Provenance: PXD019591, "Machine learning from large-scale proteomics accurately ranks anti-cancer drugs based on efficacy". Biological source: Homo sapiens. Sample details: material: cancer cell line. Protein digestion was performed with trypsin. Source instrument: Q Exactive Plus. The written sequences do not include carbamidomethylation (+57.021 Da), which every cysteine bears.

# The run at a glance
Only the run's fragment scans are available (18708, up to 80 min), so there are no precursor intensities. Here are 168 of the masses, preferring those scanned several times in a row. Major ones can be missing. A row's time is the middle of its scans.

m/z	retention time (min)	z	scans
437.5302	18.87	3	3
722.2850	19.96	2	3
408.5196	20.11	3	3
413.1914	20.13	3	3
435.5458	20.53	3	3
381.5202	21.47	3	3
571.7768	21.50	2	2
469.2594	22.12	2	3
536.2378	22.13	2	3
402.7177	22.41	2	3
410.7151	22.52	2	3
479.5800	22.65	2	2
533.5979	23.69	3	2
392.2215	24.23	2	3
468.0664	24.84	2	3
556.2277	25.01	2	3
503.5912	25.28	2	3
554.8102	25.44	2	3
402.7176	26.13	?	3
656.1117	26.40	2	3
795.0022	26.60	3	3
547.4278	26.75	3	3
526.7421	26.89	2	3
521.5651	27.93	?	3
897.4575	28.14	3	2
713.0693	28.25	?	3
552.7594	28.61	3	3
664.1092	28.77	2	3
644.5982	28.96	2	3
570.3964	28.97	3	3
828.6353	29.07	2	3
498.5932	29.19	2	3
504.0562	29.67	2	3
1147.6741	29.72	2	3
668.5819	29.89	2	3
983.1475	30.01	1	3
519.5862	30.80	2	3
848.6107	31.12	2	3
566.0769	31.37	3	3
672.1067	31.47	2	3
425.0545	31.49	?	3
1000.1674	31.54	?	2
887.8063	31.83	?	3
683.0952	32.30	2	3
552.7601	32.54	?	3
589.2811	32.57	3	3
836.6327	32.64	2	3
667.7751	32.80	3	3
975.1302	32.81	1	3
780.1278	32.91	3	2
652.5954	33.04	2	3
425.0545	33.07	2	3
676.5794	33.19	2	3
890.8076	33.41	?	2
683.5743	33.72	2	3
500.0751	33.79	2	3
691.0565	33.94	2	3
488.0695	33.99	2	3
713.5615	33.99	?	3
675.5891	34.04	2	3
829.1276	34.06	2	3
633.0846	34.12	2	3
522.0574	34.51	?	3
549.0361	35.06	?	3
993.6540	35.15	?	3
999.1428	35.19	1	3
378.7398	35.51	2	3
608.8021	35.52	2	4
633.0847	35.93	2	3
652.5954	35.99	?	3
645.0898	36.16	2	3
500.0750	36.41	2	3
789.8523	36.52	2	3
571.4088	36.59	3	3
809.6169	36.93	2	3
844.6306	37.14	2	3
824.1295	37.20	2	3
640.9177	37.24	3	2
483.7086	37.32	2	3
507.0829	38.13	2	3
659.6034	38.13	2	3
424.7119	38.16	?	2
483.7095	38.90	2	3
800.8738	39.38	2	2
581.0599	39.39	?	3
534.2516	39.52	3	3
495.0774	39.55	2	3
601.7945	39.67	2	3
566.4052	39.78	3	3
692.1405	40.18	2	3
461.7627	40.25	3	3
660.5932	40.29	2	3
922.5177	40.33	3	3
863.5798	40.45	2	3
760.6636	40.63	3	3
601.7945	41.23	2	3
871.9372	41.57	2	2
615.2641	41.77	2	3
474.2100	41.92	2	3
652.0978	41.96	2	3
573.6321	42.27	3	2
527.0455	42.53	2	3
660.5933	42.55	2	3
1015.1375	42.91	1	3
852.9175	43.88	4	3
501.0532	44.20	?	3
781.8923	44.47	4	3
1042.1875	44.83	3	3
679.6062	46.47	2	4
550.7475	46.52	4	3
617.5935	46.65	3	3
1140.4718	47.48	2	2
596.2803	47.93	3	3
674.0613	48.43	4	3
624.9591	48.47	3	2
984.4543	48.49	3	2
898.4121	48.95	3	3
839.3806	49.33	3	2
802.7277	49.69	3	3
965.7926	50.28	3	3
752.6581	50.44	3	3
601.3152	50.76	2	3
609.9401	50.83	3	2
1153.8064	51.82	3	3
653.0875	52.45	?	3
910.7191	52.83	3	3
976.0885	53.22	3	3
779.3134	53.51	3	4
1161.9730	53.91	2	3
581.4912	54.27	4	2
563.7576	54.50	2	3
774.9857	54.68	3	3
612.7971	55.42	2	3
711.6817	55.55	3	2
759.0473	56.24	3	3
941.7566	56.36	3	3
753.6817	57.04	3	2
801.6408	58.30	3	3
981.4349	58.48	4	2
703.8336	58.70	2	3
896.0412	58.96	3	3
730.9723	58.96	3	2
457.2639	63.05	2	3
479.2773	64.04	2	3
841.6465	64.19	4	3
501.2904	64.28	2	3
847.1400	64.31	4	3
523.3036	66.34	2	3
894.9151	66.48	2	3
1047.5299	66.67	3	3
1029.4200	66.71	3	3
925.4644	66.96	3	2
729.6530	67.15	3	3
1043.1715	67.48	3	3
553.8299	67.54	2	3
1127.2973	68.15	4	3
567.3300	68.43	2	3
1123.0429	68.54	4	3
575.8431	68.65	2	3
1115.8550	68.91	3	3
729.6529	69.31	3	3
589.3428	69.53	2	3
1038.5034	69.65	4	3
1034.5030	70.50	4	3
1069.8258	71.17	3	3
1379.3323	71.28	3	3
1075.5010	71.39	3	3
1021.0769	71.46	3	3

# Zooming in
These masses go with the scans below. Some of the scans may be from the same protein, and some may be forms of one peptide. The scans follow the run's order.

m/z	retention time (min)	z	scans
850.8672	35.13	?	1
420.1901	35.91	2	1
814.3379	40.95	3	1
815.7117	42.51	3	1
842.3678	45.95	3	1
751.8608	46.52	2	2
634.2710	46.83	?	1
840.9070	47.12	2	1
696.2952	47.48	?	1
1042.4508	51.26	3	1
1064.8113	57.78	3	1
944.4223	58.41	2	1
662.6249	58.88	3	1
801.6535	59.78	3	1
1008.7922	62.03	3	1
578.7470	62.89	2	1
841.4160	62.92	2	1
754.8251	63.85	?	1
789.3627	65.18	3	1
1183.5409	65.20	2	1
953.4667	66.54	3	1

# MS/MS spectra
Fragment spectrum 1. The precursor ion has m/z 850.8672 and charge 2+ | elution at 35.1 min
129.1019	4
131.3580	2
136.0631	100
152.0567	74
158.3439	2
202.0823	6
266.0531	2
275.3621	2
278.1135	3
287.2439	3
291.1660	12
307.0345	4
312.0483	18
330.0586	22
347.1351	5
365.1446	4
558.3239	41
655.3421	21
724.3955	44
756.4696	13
Peaks accounted for: y3+ at 291.1660 | y6+ at 558.3239 | b2+ at 202.0823 | b3+ at 365.1446 | y1-H2O+ at 129.1019 | y8-H3PO4+ at 724.3955 | b3-H2O+ at 347.1351
ID: NSYNNSQAPS(ph)PGLGSK
How sure: very likely

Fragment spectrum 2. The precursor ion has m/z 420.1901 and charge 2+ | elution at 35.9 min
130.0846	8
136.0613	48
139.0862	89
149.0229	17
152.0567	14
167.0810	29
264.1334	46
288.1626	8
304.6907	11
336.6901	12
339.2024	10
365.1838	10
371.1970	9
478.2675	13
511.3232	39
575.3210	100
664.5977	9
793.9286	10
Peaks accounted for: y3+ at 365.1838 | y4+ at 478.2675 | y5+ at 575.3210 | y5++ at 288.1626 | y6++ at 336.6901 | y1-NH3+ at 130.0846 | y5-CH4SO+ at 511.3232 | y6-CH4SO++ at 304.6907 | b2-H3PO4+ at 167.0810 | b3-H3PO4+ at 264.1334 | precursor-H3PO4++ at 371.1970
ID: S(ph)PPLM(ox)AK
How sure: near certain

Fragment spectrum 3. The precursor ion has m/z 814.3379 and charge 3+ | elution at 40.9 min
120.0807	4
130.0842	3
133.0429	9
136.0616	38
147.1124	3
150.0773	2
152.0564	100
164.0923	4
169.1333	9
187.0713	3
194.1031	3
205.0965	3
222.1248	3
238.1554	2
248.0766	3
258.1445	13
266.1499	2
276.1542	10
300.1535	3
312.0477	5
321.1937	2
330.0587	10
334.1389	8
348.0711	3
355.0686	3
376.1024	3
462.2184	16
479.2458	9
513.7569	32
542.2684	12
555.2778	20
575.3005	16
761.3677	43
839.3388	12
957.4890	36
Peaks accounted for: y1+ at 147.1124 | y2+ at 276.1542 | y4+ at 462.2184 | y5+ at 575.3005 | y7+ at 761.3677 | y9+ at 957.4890 | y9++ at 479.2458 | y1-NH3+ at 130.0842 | y2-H2O+ at 258.1445 | y10-H3PO4++ at 513.7569 | b7-H2O+ at 839.3388 | internal-GE at 187.0713 | internal-GEI at 300.1535 | immonium C(cam) at 133.0429
ID: EM(ox)EHNTVCAAGTS(ph)PVGEIGEEK
How sure: very likely

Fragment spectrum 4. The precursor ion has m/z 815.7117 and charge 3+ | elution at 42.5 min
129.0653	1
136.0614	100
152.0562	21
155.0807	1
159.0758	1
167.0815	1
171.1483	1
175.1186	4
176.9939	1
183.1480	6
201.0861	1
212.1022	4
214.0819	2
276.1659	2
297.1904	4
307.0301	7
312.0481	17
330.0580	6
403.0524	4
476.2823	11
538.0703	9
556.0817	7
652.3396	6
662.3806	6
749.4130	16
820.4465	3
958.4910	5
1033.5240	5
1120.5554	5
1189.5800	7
Peaks accounted for: y1+ at 175.1186 | y2+ at 276.1659 | y4+ at 476.2823 | y6+ at 662.3806 | y7+ at 749.4130 | y8+ at 820.4465 | b2+ at 159.0758 | y11-H3PO4+ at 1033.5240 | y12-H3PO4+ at 1120.5554 | b3-H2O+ at 212.1022
ID: ASASGSGAQVGGPISSGS(ph)SASSVTVTR
How sure: toss-up
Alternatives: ASASGSGAQVGGPISSGSS(ph)ASSVTVTR [long shot]; ASASGSGAQVGGPISS(ph)GSSASSVTVTR [long shot]

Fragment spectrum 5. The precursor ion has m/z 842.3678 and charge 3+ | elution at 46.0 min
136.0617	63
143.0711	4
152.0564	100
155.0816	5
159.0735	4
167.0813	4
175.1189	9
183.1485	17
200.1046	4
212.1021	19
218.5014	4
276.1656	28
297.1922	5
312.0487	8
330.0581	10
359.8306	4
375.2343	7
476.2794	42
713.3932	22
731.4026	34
Peaks accounted for: no assignments
ID: no reliable match

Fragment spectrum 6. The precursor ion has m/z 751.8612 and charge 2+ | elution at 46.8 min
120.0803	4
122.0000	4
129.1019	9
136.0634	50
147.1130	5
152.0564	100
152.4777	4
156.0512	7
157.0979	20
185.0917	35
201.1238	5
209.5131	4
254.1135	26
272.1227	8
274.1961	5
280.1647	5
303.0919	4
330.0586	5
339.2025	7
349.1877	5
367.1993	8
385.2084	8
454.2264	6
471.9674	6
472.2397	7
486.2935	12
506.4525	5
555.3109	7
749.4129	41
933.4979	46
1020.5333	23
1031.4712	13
Peaks accounted for: y1+ at 147.1130 | y4+ at 486.2935 | y9+ at 1031.4712 | b2+ at 185.0917 | b3+ at 272.1227 | b4+ at 385.2084 | b5+ at 472.2397 | y1-H2O+ at 129.1019 | y5-H3PO4+ at 555.3109 | y7-H3PO4+ at 749.4129 | y9-H3PO4+ at 933.4979 | y10-H3PO4+ at 1020.5333 | b3-H2O+ at 254.1135 | b4-H2O+ at 367.1993 | b5-H2O+ at 454.2264 | a2+ at 157.0979 | internal-SL at 201.1238
ID: SPSLSPSPPS(ph)PLEK
How sure: near certain

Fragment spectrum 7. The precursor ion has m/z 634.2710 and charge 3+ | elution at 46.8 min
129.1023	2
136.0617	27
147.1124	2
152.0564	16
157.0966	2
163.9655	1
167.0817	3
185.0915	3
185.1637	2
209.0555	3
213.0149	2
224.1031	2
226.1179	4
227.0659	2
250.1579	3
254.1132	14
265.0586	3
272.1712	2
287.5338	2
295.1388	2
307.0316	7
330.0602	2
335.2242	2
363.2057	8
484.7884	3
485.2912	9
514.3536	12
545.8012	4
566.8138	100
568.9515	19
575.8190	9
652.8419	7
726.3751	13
Peaks accounted for: y2+ at 272.1712 | y4++ at 250.1579 | y6++ at 363.2057 | b2+ at 265.0586 | y10-H3PO4++ at 566.8138 | y12-H3PO4++ at 652.8419 | y13-H3PO4++ at 726.3751 | b2-H3PO4+ at 167.0817 | b3-H3PO4+ at 254.1132 | internal-PS-CO at 157.0966 | internal-PS at 185.0915 | internal-PQ at 226.1179
ID: S(ph)PSFGDPQLS(ph)PEARPR
How sure: likely
Alternatives: SPS(ph)FGDPQLS(ph)PEARPR [long shot]

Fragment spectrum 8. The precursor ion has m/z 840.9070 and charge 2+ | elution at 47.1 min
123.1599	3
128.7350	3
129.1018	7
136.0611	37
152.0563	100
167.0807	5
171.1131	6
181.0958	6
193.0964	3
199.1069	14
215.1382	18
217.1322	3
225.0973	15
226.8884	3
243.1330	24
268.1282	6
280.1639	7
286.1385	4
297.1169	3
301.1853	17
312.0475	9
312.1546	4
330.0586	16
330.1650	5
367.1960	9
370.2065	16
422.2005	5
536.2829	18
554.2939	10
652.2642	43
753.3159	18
Peaks accounted for: y3+ at 301.1853 | y6+ at 652.2642 | y7+ at 753.3159 | b2+ at 243.1330 | b3+ at 330.1650 | y1-H2O+ at 129.1018 | y4-H3PO4+ at 370.2065 | y6-H3PO4+ at 554.2939 | b3-H2O+ at 312.1546 | a2+ at 215.1382 | internal-SPT-H2O at 268.1282 | internal-SPT at 286.1385
ID: LESPTVSTLTPSS(ph)PGK
How sure: very likely

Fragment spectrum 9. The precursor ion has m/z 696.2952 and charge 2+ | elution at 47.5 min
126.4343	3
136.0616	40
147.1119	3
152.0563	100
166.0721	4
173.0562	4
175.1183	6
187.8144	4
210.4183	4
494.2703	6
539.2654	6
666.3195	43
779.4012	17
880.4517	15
Peaks accounted for: y1+ at 175.1183 | y4+ at 494.2703 | y6+ at 666.3195 | y7+ at 779.4012 | y8+ at 880.4517 | y10-H3PO4++ at 539.2654
ID: TDS(ph)QTIGDFATR
How sure: very likely
Alternatives: T(ph)DSQTIGDFATR [long shot]

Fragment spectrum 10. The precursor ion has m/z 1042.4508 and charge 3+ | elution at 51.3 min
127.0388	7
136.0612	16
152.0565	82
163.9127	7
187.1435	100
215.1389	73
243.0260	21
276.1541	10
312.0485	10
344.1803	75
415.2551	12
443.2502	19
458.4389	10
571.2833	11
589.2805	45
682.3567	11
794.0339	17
Peaks accounted for: no assignments
ID: no reliable match

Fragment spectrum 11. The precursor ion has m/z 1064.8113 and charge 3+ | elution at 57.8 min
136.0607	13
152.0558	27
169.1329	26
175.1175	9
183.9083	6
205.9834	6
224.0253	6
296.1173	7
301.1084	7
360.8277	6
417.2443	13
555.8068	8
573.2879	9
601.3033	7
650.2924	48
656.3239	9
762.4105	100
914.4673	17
Peaks accounted for: y1+ at 175.1175 | y3+ at 417.2443 | y6+ at 762.4105 | y10++ at 650.2924 | b6+ at 573.2879 | y10-H3PO4++ at 601.3033 | b7-H3PO4+ at 656.3239
ID: VSGTLDT(ph)PEKTVDSQGPTPVCT(ph)PTFLER
How sure: long shot
Alternatives: VSGTLDTPEKTVDSQGPT(ph)PVCT(ph)PTFLER [long shot]; VSGTLDTPEKTVDS(ph)QGPTPVCT(ph)PTFLER [long shot]; VSGTLDTPEKT(ph)VDSQGPTPVCT(ph)PTFLER [long shot]

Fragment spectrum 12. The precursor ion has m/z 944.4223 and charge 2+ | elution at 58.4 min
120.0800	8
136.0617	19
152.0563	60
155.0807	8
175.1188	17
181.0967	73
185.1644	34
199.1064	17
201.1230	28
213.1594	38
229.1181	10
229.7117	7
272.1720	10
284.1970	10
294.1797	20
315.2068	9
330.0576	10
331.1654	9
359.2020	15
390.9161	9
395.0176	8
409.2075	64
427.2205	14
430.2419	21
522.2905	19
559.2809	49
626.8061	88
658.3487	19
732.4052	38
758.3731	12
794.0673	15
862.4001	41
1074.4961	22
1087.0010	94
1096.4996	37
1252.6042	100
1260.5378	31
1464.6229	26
Peaks accounted for: y1+ at 175.1188 | y2+ at 272.1720 | y3+ at 359.2020 | y4+ at 430.2419 | y5+ at 559.2809 | y6+ at 658.3487 | b2+ at 213.1594 | y12-H3PO4+ at 1260.5378 | y14-H3PO4+ at 1464.6229 | a2+ at 185.1644 | internal-LLG at 284.1970 | immonium F at 120.0800
ID: VLLGFSSDES(ph)DVEASPR
How sure: toss-up
Alternatives: VLLGFSS(ph)DESDVEASPR [long shot]; VLLGFS(ph)SDESDVEASPR [long shot]

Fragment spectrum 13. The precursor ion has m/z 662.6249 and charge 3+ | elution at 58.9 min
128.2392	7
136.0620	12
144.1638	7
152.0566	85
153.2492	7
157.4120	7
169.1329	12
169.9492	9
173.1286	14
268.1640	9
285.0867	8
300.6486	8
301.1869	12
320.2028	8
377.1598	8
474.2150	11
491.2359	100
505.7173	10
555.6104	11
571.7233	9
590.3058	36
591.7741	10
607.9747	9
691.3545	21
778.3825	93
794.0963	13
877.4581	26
Peaks accounted for: no assignments
ID: no confident match

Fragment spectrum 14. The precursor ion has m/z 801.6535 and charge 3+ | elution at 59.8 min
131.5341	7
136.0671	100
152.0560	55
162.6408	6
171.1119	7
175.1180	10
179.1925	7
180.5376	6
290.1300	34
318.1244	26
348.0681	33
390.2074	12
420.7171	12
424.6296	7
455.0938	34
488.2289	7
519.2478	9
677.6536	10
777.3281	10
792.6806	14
Peaks accounted for: y1+ at 175.1180 | y3+ at 390.2074 | y4+ at 519.2478 | y6+ at 777.3281 | b2+ at 318.1244 | b4+ at 488.2289 | a2+ at 290.1300
ID: MWVAVASAYSYS(ph)DDEEETNR
How sure: long shot
Alternatives: MWVAVASAYS(ph)YSDDEEETNR [long shot]; MWVAVASAYSY(ph)SDDEEETNR [long shot]; MWVAVASAY(ph)SYSDDEEETNR [long shot]

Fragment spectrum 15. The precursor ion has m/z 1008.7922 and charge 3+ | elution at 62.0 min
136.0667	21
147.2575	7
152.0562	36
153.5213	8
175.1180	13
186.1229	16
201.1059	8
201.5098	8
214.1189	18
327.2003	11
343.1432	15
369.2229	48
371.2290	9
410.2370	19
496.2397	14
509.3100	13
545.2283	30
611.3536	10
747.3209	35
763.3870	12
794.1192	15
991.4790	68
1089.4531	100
Peaks accounted for: y1+ at 175.1180 | y3+ at 369.2229 | y6+ at 747.3209 | y9+ at 1089.4531 | y9++ at 545.2283 | b2+ at 214.1189 | b3+ at 327.2003 | y7-H3PO4+ at 763.3870 | y9-H3PO4+ at 991.4790 | y9-H3PO4++ at 496.2397 | b4-H2O+ at 410.2370 | b5-H2O+ at 509.3100 | a2+ at 186.1229 | internal-PMN at 343.1432 | internal-LTVG at 371.2290
ID: NVLTVGSVSSEELDENYVPMNPNS(ph)PPR
How sure: very likely

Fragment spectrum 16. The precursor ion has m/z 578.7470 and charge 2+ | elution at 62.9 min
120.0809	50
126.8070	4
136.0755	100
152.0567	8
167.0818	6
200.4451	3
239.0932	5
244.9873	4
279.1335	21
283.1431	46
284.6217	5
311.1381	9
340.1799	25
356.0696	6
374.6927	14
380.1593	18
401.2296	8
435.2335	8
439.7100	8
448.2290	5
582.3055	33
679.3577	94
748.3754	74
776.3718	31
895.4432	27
Peaks accounted for: y2+ at 279.1335 | y3+ at 435.2335 | y4+ at 582.3055 | y5+ at 679.3577 | y5++ at 340.1799 | b2+ at 311.1381 | y6-H3PO4+ at 748.3754 | y6-H3PO4++ at 374.6927 | y7-H3PO4+ at 895.4432 | y7-H3PO4++ at 448.2290 | b3-H3PO4+ at 380.1593 | a2+ at 283.1431 | internal-PFR at 401.2296 | immonium F at 120.0809 | immonium Y at 136.0755
ID: YFS(ph)PFRPY
How sure: near certain

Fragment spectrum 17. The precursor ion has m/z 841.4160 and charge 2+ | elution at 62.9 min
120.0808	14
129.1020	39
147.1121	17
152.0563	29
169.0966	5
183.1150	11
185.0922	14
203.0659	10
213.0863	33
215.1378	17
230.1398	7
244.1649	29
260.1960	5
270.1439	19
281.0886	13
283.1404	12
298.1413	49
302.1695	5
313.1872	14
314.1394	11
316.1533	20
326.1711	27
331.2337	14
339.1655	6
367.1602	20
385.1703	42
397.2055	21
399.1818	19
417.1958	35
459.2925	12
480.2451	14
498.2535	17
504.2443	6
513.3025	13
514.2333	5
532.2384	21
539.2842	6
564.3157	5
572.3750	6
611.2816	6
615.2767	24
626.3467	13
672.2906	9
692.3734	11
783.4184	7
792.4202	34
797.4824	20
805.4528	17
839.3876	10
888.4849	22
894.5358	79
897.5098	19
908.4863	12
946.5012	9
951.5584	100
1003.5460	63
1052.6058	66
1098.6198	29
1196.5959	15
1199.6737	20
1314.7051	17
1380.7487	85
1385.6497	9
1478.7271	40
Peaks accounted for: y1+ at 147.1121 | y2+ at 260.1960 | y3+ at 331.2337 | y4+ at 459.2925 | y5+ at 572.3750 | y7+ at 797.4824 | y8+ at 894.5358 | y9+ at 951.5584 | y10+ at 1052.6058 | y11+ at 1199.6737 | y12+ at 1314.7051 | b2+ at 281.0886 | y1-H2O+ at 129.1020 | b2-H3PO4+ at 183.1150 | b3-H3PO4+ at 270.1439 | b4-H3PO4+ at 385.1703 | b5-H3PO4+ at 532.2384 | precursor-H3PO4++ at 792.4202 | internal-LQA at 313.1872 | internal-PPQLQ at 564.3157 | immonium F at 120.0808
ID: S(ph)LSDFTGPPQLQALK
How sure: very likely

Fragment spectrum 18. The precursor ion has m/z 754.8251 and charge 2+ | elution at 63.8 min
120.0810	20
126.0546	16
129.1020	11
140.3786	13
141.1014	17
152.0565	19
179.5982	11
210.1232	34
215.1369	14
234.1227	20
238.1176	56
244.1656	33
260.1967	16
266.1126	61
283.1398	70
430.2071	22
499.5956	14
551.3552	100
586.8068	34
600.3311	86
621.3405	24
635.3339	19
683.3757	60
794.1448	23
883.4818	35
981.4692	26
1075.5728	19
Peaks accounted for: y2+ at 260.1967 | y5+ at 600.3311 | y8+ at 981.4692 | y1-H2O+ at 129.1020 | y6-H3PO4+ at 683.3757 | y8-H3PO4+ at 883.4818 | b3-H3PO4+ at 283.1398 | b4-H3PO4+ at 430.2071 | immonium F at 120.0810
ID: S(ph)VNFSLT(ph)PNEIK
How sure: very likely

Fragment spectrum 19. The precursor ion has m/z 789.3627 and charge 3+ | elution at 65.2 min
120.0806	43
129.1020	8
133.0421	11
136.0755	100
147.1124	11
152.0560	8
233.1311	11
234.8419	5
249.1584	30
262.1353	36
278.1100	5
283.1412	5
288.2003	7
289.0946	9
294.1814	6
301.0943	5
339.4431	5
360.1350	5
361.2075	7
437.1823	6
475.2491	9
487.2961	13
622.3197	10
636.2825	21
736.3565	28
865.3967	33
Peaks accounted for: y1+ at 147.1124 | y2+ at 262.1353 | y3+ at 361.2075 | y4+ at 475.2491 | y5+ at 622.3197 | y6+ at 736.3565 | y7+ at 865.3967 | b3+ at 437.1823 | b6+ at 636.2825 | y1-H2O+ at 129.1020 | a2+ at 249.1584 | internal-YN at 278.1100 | internal-CAG at 289.0946 | internal-CAGA at 360.1350 | immonium F at 120.0806 | immonium C(cam) at 133.0421 | immonium Y at 136.0755
ID: YLCAGAVDFYNNLENFNVDK
How sure: very likely

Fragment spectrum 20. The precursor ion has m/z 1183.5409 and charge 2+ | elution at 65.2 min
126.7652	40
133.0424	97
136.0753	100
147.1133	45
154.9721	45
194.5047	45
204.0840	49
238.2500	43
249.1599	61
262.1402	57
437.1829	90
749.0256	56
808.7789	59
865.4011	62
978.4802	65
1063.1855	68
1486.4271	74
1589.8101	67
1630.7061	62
Same neutral mass as scan 19, at another charge and at about the same time. Shared peaks include that scan's b3+, y1+, y2+ and y7+.
Peaks accounted for: y1+ at 147.1133 | y2+ at 262.1402 | y7+ at 865.4011 | y8+ at 978.4802 | b3+ at 437.1829 | b14+ at 1630.7061 | a2+ at 249.1599 | immonium C(cam) at 133.0424 | immonium Y at 136.0753
ID: YLCAGAVDFYNNLENFNVDK
How sure: very likely

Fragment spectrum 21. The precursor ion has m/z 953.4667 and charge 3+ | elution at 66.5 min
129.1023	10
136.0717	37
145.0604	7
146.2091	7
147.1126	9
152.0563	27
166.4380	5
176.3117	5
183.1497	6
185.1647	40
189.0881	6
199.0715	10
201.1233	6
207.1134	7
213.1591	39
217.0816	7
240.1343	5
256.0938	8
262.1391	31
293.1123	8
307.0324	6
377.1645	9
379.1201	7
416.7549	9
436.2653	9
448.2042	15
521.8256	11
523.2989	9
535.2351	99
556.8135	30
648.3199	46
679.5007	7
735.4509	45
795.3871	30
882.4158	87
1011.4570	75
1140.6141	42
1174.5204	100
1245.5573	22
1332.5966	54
Peaks accounted for: y1+ at 147.1126 | y2+ at 262.1391 | y3+ at 377.1645 | y3++ at 189.0881 | y4+ at 448.2042 | y5+ at 535.2351 | y6+ at 648.3199 | y7+ at 795.3871 | y8+ at 882.4158 | y9+ at 1011.4570 | y10+ at 1174.5204 | y11+ at 1245.5573 | y12+ at 1332.5966 | b2+ at 213.1591 | b10+ at 1140.6141 | y1-H2O+ at 129.1023 | b7-H3PO4+ at 735.4509 | b8-H3PO4++ at 416.7549 | b10-H3PO4++ at 521.8256 | a2+ at 185.1647 | internal-GS at 145.0604 | internal-SE-H2O at 199.0715 | internal-LS at 201.1233 | internal-SE at 217.0816 | internal-YE at 293.1123
ID: VLSPLRS(ph)PPLIGSESAYESFLSADDK
How sure: toss-up
Alternatives: VLS(ph)PLRSPPLIGSESAYESFLSADDK [toss-up]

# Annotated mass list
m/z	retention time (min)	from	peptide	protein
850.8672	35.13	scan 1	NSYNNSQAPS(ph)PGLGSK	AFF4
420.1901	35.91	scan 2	S(ph)PPLM(ox)AK	DENND4C
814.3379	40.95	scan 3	EM(ox)EHNTVCAAGTS(ph)PVGEIGEEK	SON
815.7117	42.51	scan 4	ASASGSGAQVGGPISSGS(ph)SASSVTVTR (site uncertain)	LMNA
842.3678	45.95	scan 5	no label	-
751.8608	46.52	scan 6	SPSLSPSPPS(ph)PLEK	MAP1B
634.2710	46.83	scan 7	S(ph)PSFGDPQLS(ph)PEARPR (site uncertain)	a variant or close relative of SVIL
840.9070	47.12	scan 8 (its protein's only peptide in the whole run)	LESPTVSTLTPSS(ph)PGK	PYCR2 (rests on one peptide)
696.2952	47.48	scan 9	TDS(ph)QTIGDFATR (site uncertain)	GAB1
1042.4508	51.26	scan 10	no label	-
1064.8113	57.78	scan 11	VSGTLDT(ph)PEKTVDSQGPTPVCT(ph)PTFLER (only a guess)	NIFK, if the peptide is right
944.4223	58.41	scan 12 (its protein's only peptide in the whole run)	VLLGFSSDES(ph)DVEASPR (site uncertain)	LEMD3 (rests on one peptide)
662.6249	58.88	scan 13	no label	-
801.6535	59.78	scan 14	MWVAVASAYSYS(ph)DDEEETNR (only a guess)	DENND4C, if the peptide is right
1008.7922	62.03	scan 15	NVLTVGSVSSEELDENYVPMNPNS(ph)PPR	GAB1 (or a close relative)
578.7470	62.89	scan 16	YFS(ph)PFRPY	SRSF9
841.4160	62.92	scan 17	S(ph)LSDFTGPPQLQALK	SVIL
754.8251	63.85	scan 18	S(ph)VNFSLT(ph)PNEIK	MAP1B
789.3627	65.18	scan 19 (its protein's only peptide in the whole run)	YLCAGAVDFYNNLENFNVDK	GYS1 (rests on one peptide)
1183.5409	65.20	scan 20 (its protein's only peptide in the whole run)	YLCAGAVDFYNNLENFNVDK	GYS1 (rests on one peptide)
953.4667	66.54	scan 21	VLSPLRS(ph)PPLIGSESAYESFLSADDK (site uncertain)	MAP1B

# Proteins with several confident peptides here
- Scans 6, 18 and 21: 3 peptides of Microtubule-associated protein 1B (MAP1B, P46821). These scans cover residues 1256-1269, 1276-1287 and 1394-1419 of its 2468 residues.
- Scans 7 and 17: 2 peptides of Supervillin (SVIL, O95425) or of its close relatives.
- Scans 9 and 15: 2 peptides of Isoform 2 of GRB2-associated-binding protein 1 (GAB1, Q13480-2). These scans cover residues 431-457 and 545-556 of its 724 residues. 1 of the peptides could also come from a close relative.